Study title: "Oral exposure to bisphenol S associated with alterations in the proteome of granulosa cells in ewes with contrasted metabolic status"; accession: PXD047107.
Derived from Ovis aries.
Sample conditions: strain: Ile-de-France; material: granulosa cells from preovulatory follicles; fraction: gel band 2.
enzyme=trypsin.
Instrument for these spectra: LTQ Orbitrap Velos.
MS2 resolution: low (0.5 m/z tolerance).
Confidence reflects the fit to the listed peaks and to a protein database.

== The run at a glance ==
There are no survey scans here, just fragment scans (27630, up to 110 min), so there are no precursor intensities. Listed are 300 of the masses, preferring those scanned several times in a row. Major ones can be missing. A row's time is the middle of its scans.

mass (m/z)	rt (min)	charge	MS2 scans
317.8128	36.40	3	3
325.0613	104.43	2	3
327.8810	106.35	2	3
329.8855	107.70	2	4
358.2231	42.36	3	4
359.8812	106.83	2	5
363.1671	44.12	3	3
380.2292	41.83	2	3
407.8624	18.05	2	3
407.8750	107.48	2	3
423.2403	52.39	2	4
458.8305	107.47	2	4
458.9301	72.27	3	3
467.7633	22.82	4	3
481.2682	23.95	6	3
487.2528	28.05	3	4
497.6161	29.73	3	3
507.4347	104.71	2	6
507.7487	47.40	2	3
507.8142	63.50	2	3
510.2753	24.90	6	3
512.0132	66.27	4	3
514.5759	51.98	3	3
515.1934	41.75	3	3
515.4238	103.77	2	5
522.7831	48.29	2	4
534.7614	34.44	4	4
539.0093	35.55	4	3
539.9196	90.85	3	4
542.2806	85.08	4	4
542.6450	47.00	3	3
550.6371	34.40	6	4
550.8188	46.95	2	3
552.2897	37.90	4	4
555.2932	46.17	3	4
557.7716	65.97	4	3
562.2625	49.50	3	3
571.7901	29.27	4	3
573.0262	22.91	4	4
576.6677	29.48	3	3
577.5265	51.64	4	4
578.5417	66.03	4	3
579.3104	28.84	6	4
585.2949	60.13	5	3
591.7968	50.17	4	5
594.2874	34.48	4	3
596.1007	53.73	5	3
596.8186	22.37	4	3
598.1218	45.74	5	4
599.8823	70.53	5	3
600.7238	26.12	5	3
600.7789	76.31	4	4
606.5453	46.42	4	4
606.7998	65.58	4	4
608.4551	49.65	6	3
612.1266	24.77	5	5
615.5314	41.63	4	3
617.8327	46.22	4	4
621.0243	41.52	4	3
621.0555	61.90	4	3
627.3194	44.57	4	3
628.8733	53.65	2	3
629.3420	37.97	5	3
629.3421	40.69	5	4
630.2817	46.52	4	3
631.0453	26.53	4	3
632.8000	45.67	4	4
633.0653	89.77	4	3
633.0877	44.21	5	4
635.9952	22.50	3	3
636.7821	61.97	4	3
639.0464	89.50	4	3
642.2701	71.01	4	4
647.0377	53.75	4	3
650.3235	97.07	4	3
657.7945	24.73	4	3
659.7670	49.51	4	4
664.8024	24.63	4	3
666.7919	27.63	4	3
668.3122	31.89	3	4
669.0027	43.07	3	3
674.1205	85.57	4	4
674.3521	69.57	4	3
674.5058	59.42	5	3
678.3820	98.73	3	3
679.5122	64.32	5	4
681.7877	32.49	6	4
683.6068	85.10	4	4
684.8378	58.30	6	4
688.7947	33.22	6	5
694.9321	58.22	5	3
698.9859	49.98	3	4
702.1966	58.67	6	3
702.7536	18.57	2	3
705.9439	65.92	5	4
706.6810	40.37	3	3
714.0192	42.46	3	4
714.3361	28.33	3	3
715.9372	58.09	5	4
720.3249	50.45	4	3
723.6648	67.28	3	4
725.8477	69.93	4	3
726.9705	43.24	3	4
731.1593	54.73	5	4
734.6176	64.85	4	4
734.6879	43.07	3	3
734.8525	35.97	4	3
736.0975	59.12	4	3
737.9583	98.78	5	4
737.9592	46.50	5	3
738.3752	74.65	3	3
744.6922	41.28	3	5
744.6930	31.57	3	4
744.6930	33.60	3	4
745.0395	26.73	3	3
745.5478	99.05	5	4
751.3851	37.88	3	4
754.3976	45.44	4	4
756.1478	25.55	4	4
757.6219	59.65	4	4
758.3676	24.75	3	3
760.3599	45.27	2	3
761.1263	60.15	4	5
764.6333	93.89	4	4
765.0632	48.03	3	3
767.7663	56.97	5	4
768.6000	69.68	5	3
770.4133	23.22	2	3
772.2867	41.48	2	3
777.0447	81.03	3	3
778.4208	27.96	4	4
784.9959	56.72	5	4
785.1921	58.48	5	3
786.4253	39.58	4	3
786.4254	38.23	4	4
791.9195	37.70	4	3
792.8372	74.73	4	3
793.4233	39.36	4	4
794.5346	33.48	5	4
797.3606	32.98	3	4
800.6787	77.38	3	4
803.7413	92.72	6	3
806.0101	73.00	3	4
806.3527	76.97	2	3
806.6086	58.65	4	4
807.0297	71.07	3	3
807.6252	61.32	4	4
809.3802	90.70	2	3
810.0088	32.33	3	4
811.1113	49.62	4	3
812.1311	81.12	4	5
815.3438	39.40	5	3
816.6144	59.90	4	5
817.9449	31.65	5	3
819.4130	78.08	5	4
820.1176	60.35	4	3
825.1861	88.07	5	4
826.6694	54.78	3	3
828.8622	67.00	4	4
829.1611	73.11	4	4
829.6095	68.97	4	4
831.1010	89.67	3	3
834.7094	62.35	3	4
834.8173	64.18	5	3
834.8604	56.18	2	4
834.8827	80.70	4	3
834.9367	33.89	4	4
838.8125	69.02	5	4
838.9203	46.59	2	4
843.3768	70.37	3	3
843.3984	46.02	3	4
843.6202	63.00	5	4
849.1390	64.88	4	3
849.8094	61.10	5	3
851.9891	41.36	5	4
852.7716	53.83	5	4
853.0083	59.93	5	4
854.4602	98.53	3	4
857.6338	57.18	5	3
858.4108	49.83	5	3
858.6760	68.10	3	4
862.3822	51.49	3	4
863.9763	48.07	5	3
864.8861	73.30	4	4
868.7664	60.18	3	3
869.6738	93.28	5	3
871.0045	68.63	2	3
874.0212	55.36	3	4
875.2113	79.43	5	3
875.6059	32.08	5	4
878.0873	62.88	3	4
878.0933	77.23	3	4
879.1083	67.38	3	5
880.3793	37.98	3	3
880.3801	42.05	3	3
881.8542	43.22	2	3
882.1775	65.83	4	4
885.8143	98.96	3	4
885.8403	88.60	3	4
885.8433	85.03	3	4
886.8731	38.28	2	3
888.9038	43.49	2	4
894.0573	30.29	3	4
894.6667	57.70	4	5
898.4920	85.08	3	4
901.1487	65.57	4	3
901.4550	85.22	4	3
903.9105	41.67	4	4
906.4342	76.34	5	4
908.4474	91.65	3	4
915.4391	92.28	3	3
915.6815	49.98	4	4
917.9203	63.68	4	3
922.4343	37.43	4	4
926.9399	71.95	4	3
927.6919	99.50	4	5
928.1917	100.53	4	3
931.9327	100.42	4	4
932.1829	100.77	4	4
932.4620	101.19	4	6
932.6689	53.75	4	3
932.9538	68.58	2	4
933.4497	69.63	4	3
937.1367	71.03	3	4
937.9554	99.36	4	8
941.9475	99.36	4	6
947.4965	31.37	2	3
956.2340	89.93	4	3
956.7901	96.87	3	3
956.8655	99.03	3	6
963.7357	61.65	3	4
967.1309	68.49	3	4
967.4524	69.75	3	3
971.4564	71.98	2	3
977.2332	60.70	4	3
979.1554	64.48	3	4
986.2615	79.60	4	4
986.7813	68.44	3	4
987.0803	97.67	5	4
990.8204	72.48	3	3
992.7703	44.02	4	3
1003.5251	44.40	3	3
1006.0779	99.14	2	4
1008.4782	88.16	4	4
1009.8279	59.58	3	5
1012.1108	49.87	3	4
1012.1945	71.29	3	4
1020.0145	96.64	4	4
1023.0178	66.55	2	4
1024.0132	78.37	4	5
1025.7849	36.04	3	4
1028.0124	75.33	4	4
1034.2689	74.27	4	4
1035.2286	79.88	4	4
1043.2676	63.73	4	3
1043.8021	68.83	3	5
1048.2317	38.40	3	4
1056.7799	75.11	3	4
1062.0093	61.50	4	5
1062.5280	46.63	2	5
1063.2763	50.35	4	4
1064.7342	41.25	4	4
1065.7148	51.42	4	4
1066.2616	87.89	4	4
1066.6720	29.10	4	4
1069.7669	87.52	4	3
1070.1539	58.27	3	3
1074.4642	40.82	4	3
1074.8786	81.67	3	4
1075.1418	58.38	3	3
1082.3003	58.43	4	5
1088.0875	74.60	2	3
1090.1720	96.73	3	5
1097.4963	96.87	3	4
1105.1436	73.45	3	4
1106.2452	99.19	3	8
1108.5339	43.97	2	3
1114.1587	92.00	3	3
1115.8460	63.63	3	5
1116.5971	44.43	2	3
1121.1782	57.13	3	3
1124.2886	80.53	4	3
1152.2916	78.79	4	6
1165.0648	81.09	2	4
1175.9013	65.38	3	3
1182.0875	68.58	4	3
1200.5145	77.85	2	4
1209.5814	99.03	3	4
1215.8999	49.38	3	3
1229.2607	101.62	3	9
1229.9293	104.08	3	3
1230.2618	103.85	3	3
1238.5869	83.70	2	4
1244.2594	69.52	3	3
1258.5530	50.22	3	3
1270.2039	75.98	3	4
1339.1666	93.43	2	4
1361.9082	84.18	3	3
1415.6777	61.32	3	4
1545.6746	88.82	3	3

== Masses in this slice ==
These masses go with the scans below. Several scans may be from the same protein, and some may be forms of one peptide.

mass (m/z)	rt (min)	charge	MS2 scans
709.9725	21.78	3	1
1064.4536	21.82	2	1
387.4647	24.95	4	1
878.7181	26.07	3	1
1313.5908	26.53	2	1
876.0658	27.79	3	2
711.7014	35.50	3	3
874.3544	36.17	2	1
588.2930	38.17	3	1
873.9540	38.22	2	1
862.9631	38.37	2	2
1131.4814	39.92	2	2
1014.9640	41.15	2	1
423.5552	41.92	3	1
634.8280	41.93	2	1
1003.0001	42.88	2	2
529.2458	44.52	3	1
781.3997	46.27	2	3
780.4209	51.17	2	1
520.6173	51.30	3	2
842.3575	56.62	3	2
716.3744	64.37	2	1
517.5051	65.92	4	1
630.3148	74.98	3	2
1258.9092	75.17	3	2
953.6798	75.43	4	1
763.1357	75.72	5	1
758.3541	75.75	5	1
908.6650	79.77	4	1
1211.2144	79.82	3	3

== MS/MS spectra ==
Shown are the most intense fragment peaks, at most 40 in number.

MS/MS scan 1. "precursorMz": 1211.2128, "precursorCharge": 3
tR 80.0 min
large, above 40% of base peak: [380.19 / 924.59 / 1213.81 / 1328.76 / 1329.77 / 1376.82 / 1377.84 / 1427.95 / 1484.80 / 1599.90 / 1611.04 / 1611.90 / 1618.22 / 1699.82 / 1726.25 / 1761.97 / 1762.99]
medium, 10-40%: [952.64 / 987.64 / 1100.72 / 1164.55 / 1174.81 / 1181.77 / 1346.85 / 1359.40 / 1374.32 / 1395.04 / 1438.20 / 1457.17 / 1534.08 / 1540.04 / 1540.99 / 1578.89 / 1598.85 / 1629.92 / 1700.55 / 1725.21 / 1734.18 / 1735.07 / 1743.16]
Best hit: HPYFYAPELLYYANKYNGVFQEC[Carbamidomethyl]C[Propionamide]QAEDK - 0.35
From: Albumin (ALB, P14639), if the peptide is right
Assigned peaks: 1484.80 is y12; 1328.76 is y10; 1618.22 is y26++; 924.59 is y7; 1213.81 is b10-H2O; 1761.97 is y14; 1100.72 is b9-H2O; 1598.85 is y13; 1743.16 is b14 or b28++; 1181.77 is y9; 987.64 is b8-H2O; 1395.04 is b11

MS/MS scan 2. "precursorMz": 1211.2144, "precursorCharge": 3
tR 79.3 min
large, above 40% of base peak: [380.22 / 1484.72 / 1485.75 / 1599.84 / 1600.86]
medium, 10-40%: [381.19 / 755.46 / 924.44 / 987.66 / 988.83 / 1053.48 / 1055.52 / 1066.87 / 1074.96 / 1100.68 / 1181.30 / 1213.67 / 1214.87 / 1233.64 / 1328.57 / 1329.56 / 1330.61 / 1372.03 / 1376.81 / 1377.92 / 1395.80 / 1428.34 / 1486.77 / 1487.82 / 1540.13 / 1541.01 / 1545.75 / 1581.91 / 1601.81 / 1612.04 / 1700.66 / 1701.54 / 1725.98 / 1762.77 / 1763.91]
Best hit: HPYFYAPELLYYANKYNGVFQEC[Propionamide]C[Carbamidomethyl]QAEDK - 0.35
From: Albumin (ALB, P14639), if the peptide is right
Assigned peaks: 1484.72 is y12; 1485.75 is y12 13C; 380.22 is b3-H2O; 1376.81 is b11-H2O; 1377.92 is b11-H2O 13C; 1053.48 is y8; 1213.67 is b10-H2O; 1328.57 is y10; 1181.30 is y9; 924.44 is y7; 1074.96 is b17++; 381.19 is b3-H2O 13C

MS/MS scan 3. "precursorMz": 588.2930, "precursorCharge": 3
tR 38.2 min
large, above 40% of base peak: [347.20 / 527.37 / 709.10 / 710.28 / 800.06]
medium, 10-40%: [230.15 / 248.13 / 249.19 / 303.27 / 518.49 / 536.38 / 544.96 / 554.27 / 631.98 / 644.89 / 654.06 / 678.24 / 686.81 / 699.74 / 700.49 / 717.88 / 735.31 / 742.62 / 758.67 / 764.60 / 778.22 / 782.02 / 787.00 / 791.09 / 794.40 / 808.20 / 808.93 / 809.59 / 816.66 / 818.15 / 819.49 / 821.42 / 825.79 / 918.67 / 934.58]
Best hit: LSQKFPKADFTDVTK with a calcium ion in place of two protons (+37.947 Da) (unlocalised) - 0.90
From: Albumin (ALB, P14639)
Assigned peaks: 709.10 is b12++; 347.20 is y3; 527.37 is b9++; 800.06 is b14-H2O++; 825.79 is y14++; 808.93 is b14++; 758.67 is b13++; 782.02 is y13++; 248.13 is y2; 230.15 is y2-H2O; 644.89 is y11-H2O++; 654.06 is y11++; 717.88 is y12++

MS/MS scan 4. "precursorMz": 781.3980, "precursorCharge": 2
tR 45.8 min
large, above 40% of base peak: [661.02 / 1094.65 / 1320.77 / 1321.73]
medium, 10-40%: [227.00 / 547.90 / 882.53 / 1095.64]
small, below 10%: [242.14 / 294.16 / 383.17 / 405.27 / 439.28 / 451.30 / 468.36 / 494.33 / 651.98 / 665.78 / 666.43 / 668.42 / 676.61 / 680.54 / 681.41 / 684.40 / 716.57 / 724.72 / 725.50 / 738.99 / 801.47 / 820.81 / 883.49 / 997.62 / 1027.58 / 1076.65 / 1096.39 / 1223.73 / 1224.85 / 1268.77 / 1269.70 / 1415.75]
Best hit: LKPEPDTLC[Propionamide]AEFK - 0.75
From: Albumin (ALB, P14639), if the peptide is right
Assigned peaks: 1094.65 is y9; 1320.77 is y11; 1321.73 is y11 13C; 661.02 is y11++; 1095.64 is y9 13C; 547.90 is y9++; 882.53 is y7; 242.14 is b2; 668.42 is y5; 1268.77 is b11; 997.62 is y8; 451.30 is b4-NH3; 1223.73 is y10; 883.49 is y7 13C; 680.54 is b6; 651.98 is y11-H2O++; 1269.70 is b11 13C; 494.33 is y4; 1224.85 is y10 13C; 1076.65 is y9-H2O; 468.36 is b4; 1415.75 is b12; 405.27 is y3-H2O

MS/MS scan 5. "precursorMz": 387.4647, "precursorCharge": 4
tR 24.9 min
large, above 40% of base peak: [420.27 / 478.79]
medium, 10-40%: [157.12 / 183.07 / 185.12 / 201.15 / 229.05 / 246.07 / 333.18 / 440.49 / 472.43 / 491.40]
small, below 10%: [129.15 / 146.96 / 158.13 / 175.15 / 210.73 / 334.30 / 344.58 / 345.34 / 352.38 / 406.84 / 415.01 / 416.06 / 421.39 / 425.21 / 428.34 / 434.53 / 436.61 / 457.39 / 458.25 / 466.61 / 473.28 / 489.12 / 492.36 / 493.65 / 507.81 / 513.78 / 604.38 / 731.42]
Best hit: IDAMREKVLASSAR - 0.99
From: Albumin (ALB, P14639)
Assigned peaks: 478.79 is y13+++; 420.27 is y4; 333.18 is y3; 491.40 is y5; 229.05 is b2; 440.49 is y12+++; 201.15 is a2; 472.43 is b8++; 157.12 is y1-H2O; 246.07 is y2 or y5++; 175.15 is y1; 604.38 is y6; 421.39 is y4 13C; 492.36 is y5 13C; 210.73 is y4++; 352.38 is y7++

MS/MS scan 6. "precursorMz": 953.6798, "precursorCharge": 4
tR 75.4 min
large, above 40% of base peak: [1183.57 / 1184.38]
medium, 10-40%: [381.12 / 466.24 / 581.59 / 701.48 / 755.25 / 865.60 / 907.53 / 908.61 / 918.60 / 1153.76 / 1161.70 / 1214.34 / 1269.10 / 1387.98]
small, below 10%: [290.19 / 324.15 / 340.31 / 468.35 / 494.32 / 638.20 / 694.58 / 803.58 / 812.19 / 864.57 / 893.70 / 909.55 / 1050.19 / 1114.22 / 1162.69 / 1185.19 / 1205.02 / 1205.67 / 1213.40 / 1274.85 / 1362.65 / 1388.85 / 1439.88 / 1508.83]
Best hit: RHPYFYAPELLYYANKYNGVFQEC[Carbamidomethyl]C[Carbamidomethyl]QAEDK, carrying a potassium ion in place of a proton (+37.956 Da) at an undetermined site - 0.40
From: Albumin (ALB, P14639), if the peptide is right
Assigned peaks: 1184.38 is b28+++; 907.53 is a7; 701.48 is b5; 1161.70 is b9; 1387.98 is b11; 918.60 is b7-NH3; 581.59 is b9++; 864.57 is b6; 1274.85 is b10; 1213.40 is y19++; 1162.69 is b9 13C; 1205.67 is y9; 468.35 is b7++; 1388.85 is b11 13C; 812.19 is y13++; 1508.83 is y12; 1050.19 is y17++; 638.20 is b10++

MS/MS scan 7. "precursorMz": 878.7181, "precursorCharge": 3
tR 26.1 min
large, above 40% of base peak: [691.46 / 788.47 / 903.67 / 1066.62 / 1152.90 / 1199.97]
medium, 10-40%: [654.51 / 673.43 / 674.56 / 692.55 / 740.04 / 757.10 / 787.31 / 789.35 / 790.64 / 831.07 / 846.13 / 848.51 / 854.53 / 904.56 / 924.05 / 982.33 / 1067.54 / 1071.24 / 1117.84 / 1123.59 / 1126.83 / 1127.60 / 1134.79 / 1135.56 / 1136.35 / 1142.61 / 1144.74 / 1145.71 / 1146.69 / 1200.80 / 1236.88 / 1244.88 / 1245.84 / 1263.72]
Best hit: VHKEC[Carbamidomethyl]C[Carbamidomethyl]HGDLLEC[Carbamidomethyl]ADDRADLAK and a sodium ion in place of a proton (+21.982 Da), position not fixed by the fragments - 0.90
From: Albumin (ALB, P14639)
Assigned peaks: 788.47 is y7; 903.67 is y8; 1152.90 is b19++; 1199.97 is y20++; 673.43 is y6; 924.05 is b15++; 831.07 is b13++; 846.13 is y21+++; 1123.59 is b9; 1134.79 is y10; 1244.88 is b21++; 1071.24 is y18++; 904.56 is y8 13C; 789.35 is y7 13C; 654.51 is b5

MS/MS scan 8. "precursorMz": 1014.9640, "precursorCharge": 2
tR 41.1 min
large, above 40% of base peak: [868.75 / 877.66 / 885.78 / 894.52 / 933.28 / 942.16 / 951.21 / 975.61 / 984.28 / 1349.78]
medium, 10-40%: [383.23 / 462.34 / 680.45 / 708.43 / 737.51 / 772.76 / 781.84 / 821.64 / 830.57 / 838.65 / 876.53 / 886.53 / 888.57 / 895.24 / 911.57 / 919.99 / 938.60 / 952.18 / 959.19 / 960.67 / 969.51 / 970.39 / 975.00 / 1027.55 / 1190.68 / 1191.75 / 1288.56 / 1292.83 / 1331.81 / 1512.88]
Best hit: LKPEPDTLC[Carbamidomethyl]AEFKADEK + a calcium ion in place of two protons (+37.947 Da) (site open) - 0.90
From: Albumin (ALB, P14639)
Assigned peaks: 894.52 is b8 or y15++; 877.66 is b15++ or b8-NH3; 942.16 is b16++; 1349.78 is y11; 975.61 is y8; 876.53 is b8-H2O; 462.34 is y4; 680.45 is b6; 737.51 is y6; 1292.83 is b11; 886.53 is y7-H2O

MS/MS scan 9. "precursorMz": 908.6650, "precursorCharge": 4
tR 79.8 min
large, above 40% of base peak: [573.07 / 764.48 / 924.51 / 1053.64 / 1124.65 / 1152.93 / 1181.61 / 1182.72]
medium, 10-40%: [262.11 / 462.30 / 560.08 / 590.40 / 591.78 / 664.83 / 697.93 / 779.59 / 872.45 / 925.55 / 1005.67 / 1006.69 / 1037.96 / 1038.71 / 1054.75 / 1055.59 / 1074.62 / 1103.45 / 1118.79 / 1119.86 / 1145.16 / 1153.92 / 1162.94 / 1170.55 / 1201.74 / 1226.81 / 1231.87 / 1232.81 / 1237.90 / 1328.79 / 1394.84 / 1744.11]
Best hit: HPYFYAPELLYYANKYNGVFQEC[Propionamide]C[Carbamidomethyl]QAEDK - 0.85
From: Albumin (ALB, P14639)
Assigned peaks: 924.51 is y7; 1152.93 is b19++; 1053.64 is y8; 1181.61 is y9; 1124.65 is b27+++; 925.55 is y7 13C; 1119.86 is y18++; 1328.79 is y10; 1103.45 is b18++; 779.59 is b6; 590.40 is y5; 1162.94 is b28+++; 1231.87 is b10; 560.08 is b9++; 1054.75 is y8 13C; 1118.79 is b9; 462.30 is y4; 1394.84 is b11; 1037.96 is y17++; 1074.62 is b17++; 697.93 is b11++; 1005.67 is b8

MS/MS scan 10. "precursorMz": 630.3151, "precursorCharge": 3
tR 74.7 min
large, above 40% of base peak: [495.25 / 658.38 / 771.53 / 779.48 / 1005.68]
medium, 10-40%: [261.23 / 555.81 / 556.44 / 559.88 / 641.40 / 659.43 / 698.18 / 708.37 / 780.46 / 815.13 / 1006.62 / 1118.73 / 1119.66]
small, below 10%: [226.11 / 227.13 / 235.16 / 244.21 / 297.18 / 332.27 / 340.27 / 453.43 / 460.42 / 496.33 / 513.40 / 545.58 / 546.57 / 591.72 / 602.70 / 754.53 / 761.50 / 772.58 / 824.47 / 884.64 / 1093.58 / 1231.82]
Against scan 9, this peptide measures about 1742.71 Da lighter. The peaks in common include that scan's b8, b9, b9++, b10 and b11++.
Best hit: HPYFYAPELLYYANK - 0.99
From: Albumin (ALB, P14639)
Assigned peaks: 658.38 is y5; 779.48 is b6 or b12++; 771.53 is y6; 1005.68 is b8; 495.25 is y4; 559.88 is b9++; 555.81 is y9++; 1118.73 is b9; 659.43 is y5 13C; 1119.66 is b9 13C; 261.23 is y2; 698.18 is b11++; 1006.62 is b8 13C; 641.40 is y5-NH3; 815.13 is b13++; 708.37 is b5; 772.58 is y6 13C; 884.64 is y7; 496.33 is y4 13C; 332.27 is y3; 545.58 is b4; 235.16 is b2; 761.50 is b6-H2O; 1231.82 is b10; 591.72 is y10++; 244.21 is y2-NH3; 1093.58 is y9-NH3; 754.53 is y6-NH3

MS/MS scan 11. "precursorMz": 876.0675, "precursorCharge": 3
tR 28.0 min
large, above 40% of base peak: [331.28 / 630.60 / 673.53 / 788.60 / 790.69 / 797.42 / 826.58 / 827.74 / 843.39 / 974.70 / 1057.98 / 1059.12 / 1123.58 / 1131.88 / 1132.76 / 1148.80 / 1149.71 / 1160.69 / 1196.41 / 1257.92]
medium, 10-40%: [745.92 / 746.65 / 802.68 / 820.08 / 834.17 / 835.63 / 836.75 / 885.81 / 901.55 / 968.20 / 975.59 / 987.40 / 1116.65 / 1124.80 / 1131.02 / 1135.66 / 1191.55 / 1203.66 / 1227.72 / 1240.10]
Best hit: no confident match

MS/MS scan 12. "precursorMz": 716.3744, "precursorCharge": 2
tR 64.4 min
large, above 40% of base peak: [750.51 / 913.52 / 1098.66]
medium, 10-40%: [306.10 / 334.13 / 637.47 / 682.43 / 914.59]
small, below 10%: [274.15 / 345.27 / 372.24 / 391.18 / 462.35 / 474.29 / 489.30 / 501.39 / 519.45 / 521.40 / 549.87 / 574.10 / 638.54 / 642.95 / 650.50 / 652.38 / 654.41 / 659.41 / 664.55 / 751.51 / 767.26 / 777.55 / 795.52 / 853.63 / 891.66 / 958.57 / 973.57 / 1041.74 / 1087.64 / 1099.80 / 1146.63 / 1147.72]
Best hit: FWGKYLYEVAR - 0.99
From: Albumin (ALB, P14639)
Assigned peaks: 913.52 is y7; 1098.66 is y9; 750.51 is y6; 637.47 is y5; 306.10 is a2; 334.13 is b2; 682.43 is b5; 914.59 is y7 13C; 795.52 is b6; 1099.80 is y9 13C; 474.29 is y4; 1041.74 is y8; 664.55 is b5-H2O; 549.87 is y9++; 642.95 is y10++; 345.27 is y3; 958.57 is b7; 519.45 is b4; 751.51 is y6 13C; 391.18 is b3; 521.40 is y8++; 654.41 is a5; 638.54 is y5 13C; 1087.64 is b8; 501.39 is b4-H2O; 777.55 is b6-H2O

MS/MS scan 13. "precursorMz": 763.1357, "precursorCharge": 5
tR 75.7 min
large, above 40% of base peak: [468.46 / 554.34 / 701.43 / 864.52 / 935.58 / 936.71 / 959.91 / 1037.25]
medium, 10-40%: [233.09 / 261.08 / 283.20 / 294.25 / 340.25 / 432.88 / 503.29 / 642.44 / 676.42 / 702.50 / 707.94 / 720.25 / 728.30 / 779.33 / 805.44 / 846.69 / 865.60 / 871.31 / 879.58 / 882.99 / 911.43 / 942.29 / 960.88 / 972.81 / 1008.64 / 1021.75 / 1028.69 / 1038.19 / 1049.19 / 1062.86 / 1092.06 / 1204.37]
Best hit: unknown

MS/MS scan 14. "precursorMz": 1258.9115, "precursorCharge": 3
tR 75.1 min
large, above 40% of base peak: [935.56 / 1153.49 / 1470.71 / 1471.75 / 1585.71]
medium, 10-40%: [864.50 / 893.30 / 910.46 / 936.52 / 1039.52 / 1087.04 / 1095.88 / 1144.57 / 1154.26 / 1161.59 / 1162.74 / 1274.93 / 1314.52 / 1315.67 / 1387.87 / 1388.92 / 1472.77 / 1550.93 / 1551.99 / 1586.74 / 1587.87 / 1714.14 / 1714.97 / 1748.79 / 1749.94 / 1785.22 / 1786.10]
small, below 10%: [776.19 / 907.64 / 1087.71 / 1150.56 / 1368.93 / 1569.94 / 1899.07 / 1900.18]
Best hit: RHPYFYAPELLYYANKYN[Deamidated]GVFQEC[Carbamidomethyl]C[Carbamidomethyl]QAEDK - 0.90 / RHPYFYAPELLYYANKYNGVFQEC[Carbamidomethyl]C[Carbamidomethyl]QAEDK at M+1 - 0.10
From: Albumin (ALB, P14639)
Assigned peaks (first sequence): 1470.71 is y12; 1471.75 is y12 13C; 1585.71 is y13; 1153.49 is b18++; 935.56 is b7; 1586.74 is y13 13C; 1748.79 is y14; 1550.93 is b12; 936.52 is b7 13C; 1388.92 is b11 13C; 1551.99 is b12 13C; 1387.87 is b11; 1314.52 is y10; 1749.94 is y14 13C; 1161.59 is b9 or y28+++; 910.46 is y7; 1315.67 is y10 13C; 864.50 is b6; 1039.52 is y8; 1095.88 is b17++; 1899.07 is b15; 776.19 is b12++; 1368.93 is b22++; 1900.18 is b15 13C; 1150.56 is y9-NH3

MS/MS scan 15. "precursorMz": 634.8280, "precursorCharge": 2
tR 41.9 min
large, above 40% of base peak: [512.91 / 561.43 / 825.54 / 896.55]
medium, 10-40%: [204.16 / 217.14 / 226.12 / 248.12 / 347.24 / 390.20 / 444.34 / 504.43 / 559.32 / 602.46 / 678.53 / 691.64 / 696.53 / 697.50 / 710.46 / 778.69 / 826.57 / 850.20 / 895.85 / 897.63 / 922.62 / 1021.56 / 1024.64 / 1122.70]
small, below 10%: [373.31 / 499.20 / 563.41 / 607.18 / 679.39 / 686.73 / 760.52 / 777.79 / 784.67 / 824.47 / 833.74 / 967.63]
Best hit: FPKADFTDVTK - 0.99
From: Albumin (ALB, P14639)
Assigned peaks: 896.55 is y8; 512.91 is y9++; 825.54 is y7; 561.43 is y10++; 1024.64 is y9; 710.46 is y6; 347.24 is y3; 922.62 is b8; 559.32 is b5; 897.63 is y8 13C; 826.57 is y7 13C; 444.34 is b4; 248.12 is y2; 1122.70 is b10; 1021.56 is b9; 217.14 is a2; 373.31 is b3; 563.41 is y5

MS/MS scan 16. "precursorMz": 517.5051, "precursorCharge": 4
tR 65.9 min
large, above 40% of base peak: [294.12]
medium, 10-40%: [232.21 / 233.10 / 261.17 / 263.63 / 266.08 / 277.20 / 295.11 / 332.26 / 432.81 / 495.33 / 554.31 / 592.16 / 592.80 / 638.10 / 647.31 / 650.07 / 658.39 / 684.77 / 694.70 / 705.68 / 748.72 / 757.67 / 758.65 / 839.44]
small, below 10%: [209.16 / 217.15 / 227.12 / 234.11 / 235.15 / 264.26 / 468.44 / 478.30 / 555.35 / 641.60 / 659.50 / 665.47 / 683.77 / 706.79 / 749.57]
Against scan 10, this peptide measures about 178.07 Da heavier. The peaks in common include scan 10's y2, y3, y4 and y5.
Best hit: RHPYFYAPELLYYANK + a sodium ion in place of a proton (+21.982 Da) (site open) - 0.90
From: Albumin (ALB, P14639)
Assigned peaks: 294.12 is b2; 658.39 is y5; 277.20 is b2-NH3; 757.67 is y12++; 261.17 is y2; 554.31 is b4; 332.26 is y3; 495.33 is y4; 705.68 is b11++; 432.81 is b6++; 683.77 is y11++; 659.50 is y5 13C; 478.30 is y4-NH3; 555.35 is b4 13C; 468.44 is b7++

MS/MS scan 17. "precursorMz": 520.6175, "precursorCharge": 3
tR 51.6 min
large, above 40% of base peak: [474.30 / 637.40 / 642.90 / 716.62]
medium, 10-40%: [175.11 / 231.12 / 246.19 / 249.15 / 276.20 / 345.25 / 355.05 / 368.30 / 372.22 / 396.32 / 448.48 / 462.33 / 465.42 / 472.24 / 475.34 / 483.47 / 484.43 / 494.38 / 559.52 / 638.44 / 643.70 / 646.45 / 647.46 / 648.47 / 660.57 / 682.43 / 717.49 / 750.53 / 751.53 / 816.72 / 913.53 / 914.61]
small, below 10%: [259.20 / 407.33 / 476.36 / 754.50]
Relative to scan 12, this peptide measures about 128.10 Da heavier. The peaks in common include scan 12's y3, y4, y5, y6, y7 and y10++.
Best hit: KFWGKYLYEVAR - 0.99
From: Albumin (ALB, P14639)
Assigned peaks: 637.40 is y5; 716.62 is y11++; 474.30 is y4; 642.90 is y10++; 462.33 is b3 or b7++; 345.25 is y3; 750.53 is y6; 638.44 is y5 13C; 913.53 is y7; 175.11 is y1; 914.61 is y7 13C; 448.48 is y7-H2O++; 246.19 is y2; 475.34 is y4 13C; 751.53 is y6 13C; 276.20 is b2; 259.20 is b2-NH3

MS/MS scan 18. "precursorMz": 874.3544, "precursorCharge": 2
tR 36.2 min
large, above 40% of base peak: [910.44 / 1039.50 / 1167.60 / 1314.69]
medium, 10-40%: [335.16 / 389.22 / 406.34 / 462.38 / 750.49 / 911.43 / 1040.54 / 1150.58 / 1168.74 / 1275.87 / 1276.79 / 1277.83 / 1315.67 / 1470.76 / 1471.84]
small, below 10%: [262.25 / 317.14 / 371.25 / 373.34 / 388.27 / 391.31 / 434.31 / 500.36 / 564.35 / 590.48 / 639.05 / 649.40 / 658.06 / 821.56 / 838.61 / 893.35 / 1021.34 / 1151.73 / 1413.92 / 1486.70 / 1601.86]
Compared with scan 14, the neutral mass is about 2027.02 Da lighter. Shared peaks include scan 14's y7, y8, y10 and y12.
Best hit: YNGVFQEC[Carbamidomethyl]C[Carbamidomethyl]QAEDK - 0.99
From: Albumin (ALB, P14639)
Assigned peaks: 1314.69 is y10; 1039.50 is y8; 910.44 is y7; 1167.60 is y9; 1315.67 is y10 13C; 1040.54 is y8 13C; 1168.74 is y9 13C; 750.49 is y6; 1150.58 is y9-NH3; 335.16 is b3; 1470.76 is y12; 462.38 is y4; 911.43 is y7 13C; 406.34 is a4; 1471.84 is y12 13C; 262.25 is y2; 1486.70 is b12; 658.06 is y10++; 373.34 is y3-H2O; 391.31 is y3; 838.61 is b7; 317.14 is b3-H2O; 1151.73 is y9-NH3 13C; 564.35 is b5-NH3; 893.35 is y7-NH3; 434.31 is b4; 1601.86 is b13; 821.56 is b7-NH3; 590.48 is y5

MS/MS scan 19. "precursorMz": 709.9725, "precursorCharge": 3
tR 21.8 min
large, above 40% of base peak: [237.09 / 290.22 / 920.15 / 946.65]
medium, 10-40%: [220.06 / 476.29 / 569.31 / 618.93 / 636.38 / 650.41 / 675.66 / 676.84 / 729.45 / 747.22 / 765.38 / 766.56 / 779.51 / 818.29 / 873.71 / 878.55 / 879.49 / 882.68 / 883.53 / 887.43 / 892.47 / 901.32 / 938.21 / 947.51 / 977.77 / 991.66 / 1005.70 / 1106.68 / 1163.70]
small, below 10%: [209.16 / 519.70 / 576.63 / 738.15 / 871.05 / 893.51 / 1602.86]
Best hit: no confident match

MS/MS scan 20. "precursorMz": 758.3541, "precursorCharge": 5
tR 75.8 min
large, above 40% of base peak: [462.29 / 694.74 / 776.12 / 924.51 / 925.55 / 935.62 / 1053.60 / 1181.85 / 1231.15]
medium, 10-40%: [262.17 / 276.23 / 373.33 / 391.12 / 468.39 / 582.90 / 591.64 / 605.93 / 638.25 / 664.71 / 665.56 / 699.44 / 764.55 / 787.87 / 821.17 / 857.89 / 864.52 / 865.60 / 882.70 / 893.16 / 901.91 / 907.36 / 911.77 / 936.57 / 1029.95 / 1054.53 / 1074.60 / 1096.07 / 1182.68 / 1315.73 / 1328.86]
Against scan 9, the neutral mass is about 156.10 Da heavier. Shared peaks include scan 9's y4, y7, y8 and y10. Shifted by that mass, divided by the ion's charge: that scan's b6 to 935.62 (b7 here), b9++ to 638.25 (b10++ here), b11++ to 776.12 (b12++ here).
Best hit: RHPYFYAPELLYYANKYNGVFQEC[Carbamidomethyl]C[Propionamide]QAEDK - 0.70
From: Albumin (ALB, P14639), if the peptide is right
Assigned peaks: 924.51 is y7; 1053.60 is y8; 694.74 is b11++; 925.55 is y7 13C; 935.62 is b7; 776.12 is b12++; 462.29 is y4; 936.57 is b7 13C; 638.25 is b10++; 821.17 is b20+++; 262.17 is y2; 893.16 is b14++; 276.23 is b2-H2O; 468.39 is b7++; 1054.53 is y8 13C; 787.87 is b19+++; 764.55 is y6; 857.89 is b13++; 1328.86 is y10; 864.52 is b6; 373.33 is b3-H2O or y3-H2O; 591.64 is y9++; 391.12 is y3 or b3

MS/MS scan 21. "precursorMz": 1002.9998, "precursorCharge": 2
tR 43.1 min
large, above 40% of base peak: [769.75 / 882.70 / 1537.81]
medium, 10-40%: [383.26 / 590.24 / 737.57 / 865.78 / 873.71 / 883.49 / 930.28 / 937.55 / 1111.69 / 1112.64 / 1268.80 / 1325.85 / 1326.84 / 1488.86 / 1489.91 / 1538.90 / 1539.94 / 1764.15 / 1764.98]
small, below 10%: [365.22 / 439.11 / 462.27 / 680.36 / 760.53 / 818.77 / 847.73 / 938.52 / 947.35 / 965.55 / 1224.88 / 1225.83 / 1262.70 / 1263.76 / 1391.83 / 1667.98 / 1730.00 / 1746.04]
Compared with scan 8, the neutral mass is about 23.93 Da lighter. Recurring here: that scan's b6, y4 and y6. Shifted by that mass, divided by the ion's charge: scan 8's b11 to 1268.80, b16++ to 930.28, y11 to 1325.85.
Best hit: LKPEPDTLC[Propionamide]AEFKADEK - 0.70
From: Albumin (ALB, P14639), if the peptide is right
Assigned peaks: 882.70 is y15++; 769.75 is y13++; 1537.81 is y13; 1538.90 is y13 13C; 1111.69 is y9; 873.71 is y15-H2O++; 865.78 is b15++; 937.55 is y8; 1325.85 is y11; 737.57 is y6; 930.28 is b16++; 1764.98 is y15 13C; 1764.15 is y15; 1268.80 is b11; 1112.64 is y9 13C; 590.24 is y5; 1224.88 is y10; 1746.04 is y15-H2O; 462.27 is y4; 680.36 is b6; 938.52 is y8 13C; 760.53 is y13-H2O++; 1730.00 is b15; 1225.83 is y10 13C

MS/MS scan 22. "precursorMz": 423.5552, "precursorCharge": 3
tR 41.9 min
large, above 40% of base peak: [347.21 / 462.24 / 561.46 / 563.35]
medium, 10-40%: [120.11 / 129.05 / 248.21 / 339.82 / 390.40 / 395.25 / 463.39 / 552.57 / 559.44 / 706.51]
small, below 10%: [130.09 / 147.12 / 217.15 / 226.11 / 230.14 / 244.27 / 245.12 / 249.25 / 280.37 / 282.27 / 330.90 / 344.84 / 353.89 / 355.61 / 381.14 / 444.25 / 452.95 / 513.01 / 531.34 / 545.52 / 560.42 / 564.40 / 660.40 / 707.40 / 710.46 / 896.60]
Same neutral mass as scan 15, at another charge and at about the same time. Recurring here: that scan's b5, y2, y3, y5, y6, y8, y9++ and y10++.
Best hit: FPKADFTDVTK - 0.99
From: Albumin (ALB, P14639)
Assigned peaks: 462.24 is y4; 561.46 is y10++; 563.35 is y5; 347.21 is y3; 120.11 is imm(F); 248.21 is y2; 559.44 is b5; 463.39 is y4 13C; 395.25 is b7-H2O++; 706.51 is b6; 129.05 is y1-H2O; 147.12 is y1; 353.89 is b6++; 513.01 is y9++; 245.12 is b2; 564.40 is y5 13C; 560.42 is b5 13C; 280.37 is b5++; 710.46 is y6; 217.15 is a2; 282.27 is y5++; 707.40 is b6 13C; 344.84 is b6-H2O++; 896.60 is y8; 230.14 is y2-H2O; 355.61 is y6++; 452.95 is b8-H2O++

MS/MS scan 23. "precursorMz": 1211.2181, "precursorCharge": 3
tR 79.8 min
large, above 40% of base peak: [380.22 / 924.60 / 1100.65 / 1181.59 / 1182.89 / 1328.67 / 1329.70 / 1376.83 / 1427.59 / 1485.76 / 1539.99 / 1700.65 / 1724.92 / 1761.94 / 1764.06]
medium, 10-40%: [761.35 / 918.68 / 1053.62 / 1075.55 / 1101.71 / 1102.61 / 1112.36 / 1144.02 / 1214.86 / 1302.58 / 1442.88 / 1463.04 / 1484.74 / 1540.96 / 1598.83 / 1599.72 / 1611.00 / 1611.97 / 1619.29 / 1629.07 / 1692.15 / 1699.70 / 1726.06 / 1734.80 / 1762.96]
Best hit: HPYFYAPELLYYANKYNGVFQEC[Carbamidomethyl]C[Propionamide]QAEDK - 0.35
From: Albumin (ALB, P14639), if the peptide is right
Assigned peaks: 1761.94 is y14; 1328.67 is y10; 1724.92 is b14-H2O; 1329.70 is y10 13C; 1376.83 is b11-H2O; 1427.59 is y11 or y23++; 924.60 is y7; 1100.65 is b9-H2O; 1181.59 is y9; 1762.96 is y14 13C; 1101.71 is b9-H2O 13C; 1598.83 is y13; 1599.72 is y13 13C; 1484.74 is y12; 1726.06 is b14-H2O 13C; 1144.02 is b19-H2O++ or b19-NH3++; 1629.07 is b13; 1053.62 is y8; 1699.70 is y27++; 1463.04 is y24++; 1611.00 is b13-H2O

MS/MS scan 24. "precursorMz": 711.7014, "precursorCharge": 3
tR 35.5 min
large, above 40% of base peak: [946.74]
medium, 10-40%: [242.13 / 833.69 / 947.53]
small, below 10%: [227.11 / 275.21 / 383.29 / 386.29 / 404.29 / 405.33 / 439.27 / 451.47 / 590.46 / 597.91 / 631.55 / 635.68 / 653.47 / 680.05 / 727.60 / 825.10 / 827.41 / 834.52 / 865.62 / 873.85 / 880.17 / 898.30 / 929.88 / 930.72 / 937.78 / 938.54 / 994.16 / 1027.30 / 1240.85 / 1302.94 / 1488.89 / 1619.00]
Best hit: LKPEPDTLC[Propionamide]AEFKADEKK - 0.65
From: Albumin (ALB, P14639), if the peptide is right
Assigned peaks: 946.74 is y16++; 833.69 is y14++; 242.13 is b2; 937.78 is y16-H2O++; 631.55 is y16+++; 275.21 is y2; 386.29 is y3-H2O; 590.46 is y5; 404.29 is y3

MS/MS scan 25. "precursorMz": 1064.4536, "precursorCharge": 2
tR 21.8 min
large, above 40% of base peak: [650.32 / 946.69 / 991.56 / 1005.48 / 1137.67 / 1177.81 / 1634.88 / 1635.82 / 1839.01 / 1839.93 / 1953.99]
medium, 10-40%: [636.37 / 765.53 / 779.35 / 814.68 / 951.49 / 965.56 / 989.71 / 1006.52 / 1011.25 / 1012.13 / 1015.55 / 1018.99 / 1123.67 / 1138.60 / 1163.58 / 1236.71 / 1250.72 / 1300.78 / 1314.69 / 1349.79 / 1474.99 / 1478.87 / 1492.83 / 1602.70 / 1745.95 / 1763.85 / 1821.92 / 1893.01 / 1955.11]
Best hit: VHKEC[Carbamidomethyl]C[Propionamide]HGDLLEC[Carbamidomethyl]ADDR - 0.75
From: Albumin (ALB, P14639), if the peptide is right
Assigned peaks: 1839.01 is b15; 991.56 is y8; 1137.67 is b9; 1839.93 is b15 13C; 1635.82 is b13-NH3; 1953.99 is b16; 946.69 is y15++; 1634.88 is y13; 1763.85 is y14; 1955.11 is b16 13C; 965.56 is b7; 1163.58 is y10; 1138.60 is b9 13C; 1474.99 is b12-H2O or y12; 1745.95 is y14-H2O; 1300.78 is y11; 1492.83 is b12; 1821.92 is b15-NH3; 765.53 is y6; 636.37 is y5; 1250.72 is b10

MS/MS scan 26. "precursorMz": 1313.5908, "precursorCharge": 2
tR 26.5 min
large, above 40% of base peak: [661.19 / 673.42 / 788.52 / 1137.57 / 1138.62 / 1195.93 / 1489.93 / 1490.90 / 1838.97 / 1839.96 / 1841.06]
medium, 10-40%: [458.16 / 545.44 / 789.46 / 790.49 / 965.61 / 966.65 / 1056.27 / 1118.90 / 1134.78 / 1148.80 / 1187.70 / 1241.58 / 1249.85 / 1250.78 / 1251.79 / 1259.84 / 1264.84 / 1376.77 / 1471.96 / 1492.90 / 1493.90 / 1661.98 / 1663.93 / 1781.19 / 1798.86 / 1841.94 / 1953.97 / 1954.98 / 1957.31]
Best hit: VHKE[Methyl]C[Carbamidomethyl]C[Carbamidomethyl]HGDLLEC[Carbamidomethyl]ADDRADLAK - 0.25 / VHK[Methyl]EC[Carbamidomethyl]C[Carbamidomethyl]HGDLLEC[Carbamidomethyl]ADDRADLAK - 0.15
Too few site-determining ions to place the modification firmly.
From: Albumin (ALB, P14639), if the peptide is right
Assigned peaks (first sequence): 1137.57 is b9; 788.52 is y7; 1839.96 is b15 13C; 1838.97 is b15; 673.42 is y6; 1489.93 is y13; 1490.90 is y13 13C; 1195.93 is y20++; 1250.78 is b10; 1492.90 is b12; 1954.98 is b16 13C; 1493.90 is b12 13C; 1134.78 is y10; 1661.98 is y15; 789.46 is y7 13C; 1251.79 is b10 13C; 1953.97 is b16; 1148.80 is b19++; 1471.96 is y13-H2O; 1798.86 is y16; 1376.77 is y12; 965.61 is b7

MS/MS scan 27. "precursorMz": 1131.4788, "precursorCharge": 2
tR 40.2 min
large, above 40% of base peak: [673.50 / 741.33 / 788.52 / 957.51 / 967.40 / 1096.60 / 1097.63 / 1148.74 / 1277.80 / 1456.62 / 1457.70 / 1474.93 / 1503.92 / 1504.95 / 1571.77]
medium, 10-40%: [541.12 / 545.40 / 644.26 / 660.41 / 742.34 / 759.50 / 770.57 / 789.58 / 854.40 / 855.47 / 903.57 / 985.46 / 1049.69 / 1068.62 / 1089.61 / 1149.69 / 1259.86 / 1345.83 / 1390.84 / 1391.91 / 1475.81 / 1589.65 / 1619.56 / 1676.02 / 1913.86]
Against scan 7, this peptide measures about 372.19 Da lighter. The peaks in common include scan 7's y6, y7 and y8.
Best hit: EC[Carbamidomethyl]C[Carbamidomethyl]HGDLLEC[Propionamide]ADDRADLAK - 0.75
From: Albumin (ALB, P14639), if the peptide is right
Assigned peaks: 788.52 is y7; 1503.92 is y13; 741.33 is b6-H2O; 1148.74 is y10; 1456.62 is b12-H2O; 1096.60 is b9-H2O; 967.40 is b8-H2O; 1571.77 is b13-H2O; 1457.70 is b12-H2O 13C; 673.50 is y6; 1504.95 is y13 13C; 1474.93 is b12; 1277.80 is y11; 1097.63 is b9-H2O 13C; 1149.69 is y10 13C; 854.40 is b7-H2O; 1589.65 is b13; 789.58 is y7 13C; 770.57 is y7-H2O; 1676.02 is y15; 1259.86 is y11-H2O; 985.46 is b8; 1913.86 is b16-H2O; 1475.81 is b12 13C; 759.50 is b6; 903.57 is y8; 855.47 is b7-H2O 13C; 644.26 is b5; 742.34 is b6-H2O 13C; 1391.91 is y12 13C; 1390.84 is y12

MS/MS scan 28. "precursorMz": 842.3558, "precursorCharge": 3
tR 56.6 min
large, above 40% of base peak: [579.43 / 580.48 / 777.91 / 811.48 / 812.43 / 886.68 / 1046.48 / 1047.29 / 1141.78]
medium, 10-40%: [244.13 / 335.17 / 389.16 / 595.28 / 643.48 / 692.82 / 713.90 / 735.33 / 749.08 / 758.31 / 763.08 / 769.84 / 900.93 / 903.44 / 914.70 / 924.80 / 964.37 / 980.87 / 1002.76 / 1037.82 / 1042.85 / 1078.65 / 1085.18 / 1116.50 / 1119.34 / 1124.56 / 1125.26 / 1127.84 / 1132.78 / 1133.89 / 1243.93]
Best hit: YNGVFQEC[Carbamidomethyl]C[Carbamidomethyl]QAEDKGAC[Carbamidomethyl]LLPK, carrying a calcium ion in place of two protons (+37.947 Da) at an undetermined site - 0.40
From: Albumin (ALB, P14639), if the peptide is right
Assigned peaks: 1141.78 is b19++; 886.68 is y8; 1046.48 is y17++; 811.48 is b13-H2O++; 758.31 is y7; 244.13 is y2; 335.17 is b3; 763.08 is b12++; 964.37 is y16-NH3++ or y16-H2O++; 1085.18 is b18++; 1124.56 is y19++

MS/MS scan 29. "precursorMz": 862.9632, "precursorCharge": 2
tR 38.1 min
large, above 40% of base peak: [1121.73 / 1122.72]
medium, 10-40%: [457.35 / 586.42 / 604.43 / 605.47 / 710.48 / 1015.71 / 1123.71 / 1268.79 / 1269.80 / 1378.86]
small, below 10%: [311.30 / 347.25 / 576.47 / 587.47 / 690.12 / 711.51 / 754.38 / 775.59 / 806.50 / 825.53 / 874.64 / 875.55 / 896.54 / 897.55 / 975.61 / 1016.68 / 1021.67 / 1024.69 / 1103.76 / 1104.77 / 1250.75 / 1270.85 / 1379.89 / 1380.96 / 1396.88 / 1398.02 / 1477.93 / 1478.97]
Against scan 22, this peptide measures about 456.27 Da heavier. Shared peaks include scan 22's y3, y6 and y8. Moved by the same mass: scan 22's b5 to 1015.71 (b9 here).
Best hit: LSQKFPKADFTDVTK - 0.99
From: Albumin (ALB, P14639)
Assigned peaks: 1121.73 is y10; 1122.72 is y10 13C; 604.43 is b5; 1268.79 is y11; 586.42 is b5-H2O; 710.48 is y6; 1269.80 is y11 13C; 1378.86 is b12; 457.35 is b4; 1015.71 is b9; 605.47 is b5 13C; 896.54 is y8; 1477.93 is b13; 347.25 is y3; 825.53 is y7; 1016.68 is b9 13C; 1103.76 is y10-H2O; 711.51 is y6 13C; 1478.97 is b13 13C; 1396.88 is y12; 1398.02 is y12 13C; 1024.69 is y9; 1250.75 is y11-H2O; 806.50 is y14++; 897.55 is y8 13C; 576.47 is a5; 311.30 is b3-H2O

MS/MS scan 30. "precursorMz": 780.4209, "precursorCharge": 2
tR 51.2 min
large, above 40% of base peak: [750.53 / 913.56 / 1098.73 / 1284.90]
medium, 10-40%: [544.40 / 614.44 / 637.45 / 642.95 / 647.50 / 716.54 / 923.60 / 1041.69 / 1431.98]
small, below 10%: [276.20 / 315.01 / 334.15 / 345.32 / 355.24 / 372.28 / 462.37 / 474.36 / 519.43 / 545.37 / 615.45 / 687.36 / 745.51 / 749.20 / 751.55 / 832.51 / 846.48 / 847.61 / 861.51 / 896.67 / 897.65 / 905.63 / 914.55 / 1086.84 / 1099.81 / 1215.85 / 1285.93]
Same neutral mass as scan 17, in a different charge state and at about the same time. Recurring here: scan 17's b2, y3, y4, y5, y6, y7, y10++ and y11++.
Best hit: KFWGKYLYEVAR - 0.99
From: Albumin (ALB, P14639)
Assigned peaks: 913.56 is y7; 1098.73 is y9; 1284.90 is y10; 750.53 is y6; 637.45 is y5; 716.54 is y11++; 1041.69 is y8; 647.50 is b5; 642.95 is y10++; 1431.98 is y11; 923.60 is b7; 1099.81 is y9 13C; 519.43 is b4; 345.32 is y3; 1285.93 is y10 13C; 474.36 is y4; 462.37 is b3; 914.55 is y7 13C; 1086.84 is b8; 896.67 is y7-NH3; 905.63 is b7-H2O; 751.55 is y6 13C; 1215.85 is b9; 276.20 is b2

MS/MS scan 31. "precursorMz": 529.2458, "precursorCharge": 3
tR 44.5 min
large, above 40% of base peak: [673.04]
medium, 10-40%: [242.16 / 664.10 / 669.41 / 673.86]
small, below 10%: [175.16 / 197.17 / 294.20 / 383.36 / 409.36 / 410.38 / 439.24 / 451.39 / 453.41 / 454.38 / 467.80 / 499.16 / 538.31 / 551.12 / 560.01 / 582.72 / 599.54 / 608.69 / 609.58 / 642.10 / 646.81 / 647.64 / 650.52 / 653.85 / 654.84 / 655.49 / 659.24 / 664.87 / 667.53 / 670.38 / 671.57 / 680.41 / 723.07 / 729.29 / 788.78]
Best hit: unidentified

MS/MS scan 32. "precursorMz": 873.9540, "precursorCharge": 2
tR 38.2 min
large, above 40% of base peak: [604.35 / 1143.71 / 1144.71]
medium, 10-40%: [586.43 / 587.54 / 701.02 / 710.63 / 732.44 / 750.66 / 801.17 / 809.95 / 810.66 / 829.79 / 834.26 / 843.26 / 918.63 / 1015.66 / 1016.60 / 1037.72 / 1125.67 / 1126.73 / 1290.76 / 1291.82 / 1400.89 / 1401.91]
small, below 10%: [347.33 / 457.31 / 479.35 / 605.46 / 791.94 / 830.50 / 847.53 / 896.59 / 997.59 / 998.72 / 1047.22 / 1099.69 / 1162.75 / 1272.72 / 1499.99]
Compared with scan 29, this peptide measures about 21.98 Da heavier. The peaks in common include scan 29's b4, b5, y3 and y6. Shifted by that mass: scan 29's b9 to 1037.72, b12 to 1400.89, b13 to 1499.99, y7 to 847.53, y8 to 918.63.
Best hit: LSQKFPKADFTDVTK, carrying a sodium ion in place of a proton (+21.982 Da) at an undetermined site - 0.90
From: Albumin (ALB, P14639)
Assigned peaks: 1143.71 is y10; 1144.71 is y10 13C; 604.35 is b5; 586.43 is b5-H2O; 1290.76 is y11; 1125.67 is y10-H2O; 1037.72 is b9; 1400.89 is b12; 801.17 is b14++; 1291.82 is y11 13C; 710.63 is y6; 750.66 is b13++; 918.63 is y8; 701.02 is b12++ or y12-H2O++; 829.79 is b7; 1272.72 is y11-H2O; 347.33 is y3; 830.50 is y7-NH3; 457.31 is b4; 1499.99 is b13; 605.46 is b5 13C; 847.53 is y7

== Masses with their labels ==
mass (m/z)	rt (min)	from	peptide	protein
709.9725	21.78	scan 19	unknown	-
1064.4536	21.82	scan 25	VHKEC[Carbamidomethyl]C[Propionamide]HGDLLEC[Carbamidomethyl]ADDR (uncertain)	ALB, if the peptide is right
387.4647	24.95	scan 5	IDAMREKVLASSAR	ALB
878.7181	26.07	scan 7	VHKEC[Carbamidomethyl]C[Carbamidomethyl]HGDLLEC[Carbamidomethyl]ADDRADLAK plus a sodium ion in place of a proton (+21.982 Da), site not determined	ALB
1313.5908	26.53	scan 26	VHKE[Methyl]C[Carbamidomethyl]C[Carbamidomethyl]HGDLLEC[Carbamidomethyl]ADDRADLAK (only a guess)	ALB, if the peptide is right
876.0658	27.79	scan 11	unknown	-
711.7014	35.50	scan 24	LKPEPDTLC[Propionamide]AEFKADEKK (uncertain)	ALB, if the peptide is right
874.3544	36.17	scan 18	YNGVFQEC[Carbamidomethyl]C[Carbamidomethyl]QAEDK	ALB
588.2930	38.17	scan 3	LSQKFPKADFTDVTK with a calcium ion in place of two protons (+37.947 Da); the site is not settled	ALB
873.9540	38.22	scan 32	LSQKFPKADFTDVTK, carrying a sodium ion in place of a proton (+21.982 Da) at an undetermined site	ALB
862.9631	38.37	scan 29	LSQKFPKADFTDVTK	ALB
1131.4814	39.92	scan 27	EC[Carbamidomethyl]C[Carbamidomethyl]HGDLLEC[Propionamide]ADDRADLAK (uncertain)	ALB, if the peptide is right
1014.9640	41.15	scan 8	LKPEPDTLC[Carbamidomethyl]AEFKADEK, carrying a calcium ion in place of two protons (+37.947 Da) at an undetermined site	ALB
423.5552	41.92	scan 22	FPKADFTDVTK	ALB
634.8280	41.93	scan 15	FPKADFTDVTK	ALB
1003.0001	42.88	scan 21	LKPEPDTLC[Propionamide]AEFKADEK (uncertain)	ALB, if the peptide is right
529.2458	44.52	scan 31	unknown	-
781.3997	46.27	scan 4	LKPEPDTLC[Propionamide]AEFK (uncertain)	ALB, if the peptide is right
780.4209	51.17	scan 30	KFWGKYLYEVAR	ALB
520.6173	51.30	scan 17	KFWGKYLYEVAR	ALB
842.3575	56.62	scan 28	YNGVFQEC[Carbamidomethyl]C[Carbamidomethyl]QAEDKGAC[Carbamidomethyl]LLPK, carrying a calcium ion in place of two protons (+37.947 Da) at an undetermined site (only a guess)	ALB, if the peptide is right
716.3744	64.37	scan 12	FWGKYLYEVAR	ALB
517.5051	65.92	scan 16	RHPYFYAPELLYYANK plus a sodium ion in place of a proton (+21.982 Da), site not determined	ALB
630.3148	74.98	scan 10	HPYFYAPELLYYANK	ALB
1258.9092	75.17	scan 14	RHPYFYAPELLYYANKYN[Deamidated]GVFQEC[Carbamidomethyl]C[Carbamidomethyl]QAEDK (modification uncertain)	ALB
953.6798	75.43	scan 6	RHPYFYAPELLYYANKYNGVFQEC[Carbamidomethyl]C[Carbamidomethyl]QAEDK with a potassium ion in place of a proton (+37.956 Da) (unlocalised) (only a guess)	ALB, if the peptide is right
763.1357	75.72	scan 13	unknown	-
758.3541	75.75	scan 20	RHPYFYAPELLYYANKYNGVFQEC[Carbamidomethyl]C[Propionamide]QAEDK (uncertain)	ALB, if the peptide is right
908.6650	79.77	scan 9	HPYFYAPELLYYANKYNGVFQEC[Propionamide]C[Carbamidomethyl]QAEDK	ALB
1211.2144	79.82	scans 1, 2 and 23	HPYFYAPELLYYANKYNGVFQEC[Carbamidomethyl]C[Propionamide]QAEDK (only a guess)	ALB, if the peptide is right

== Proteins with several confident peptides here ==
- Scans 3, 5, 7, 8, 9, 10, 12, 14, 15, 16, 17, 18, 22, 29, 30 and 32: 12 peptides of Albumin (ALB, P14639). These scans cover residues 139-197, 205-218, 242-256 and 264-285 of its 607 residues. Scans 1, 2, 4, 6, 20, 21, 23, 24, 25, 26, 27 and 28 may belong here too.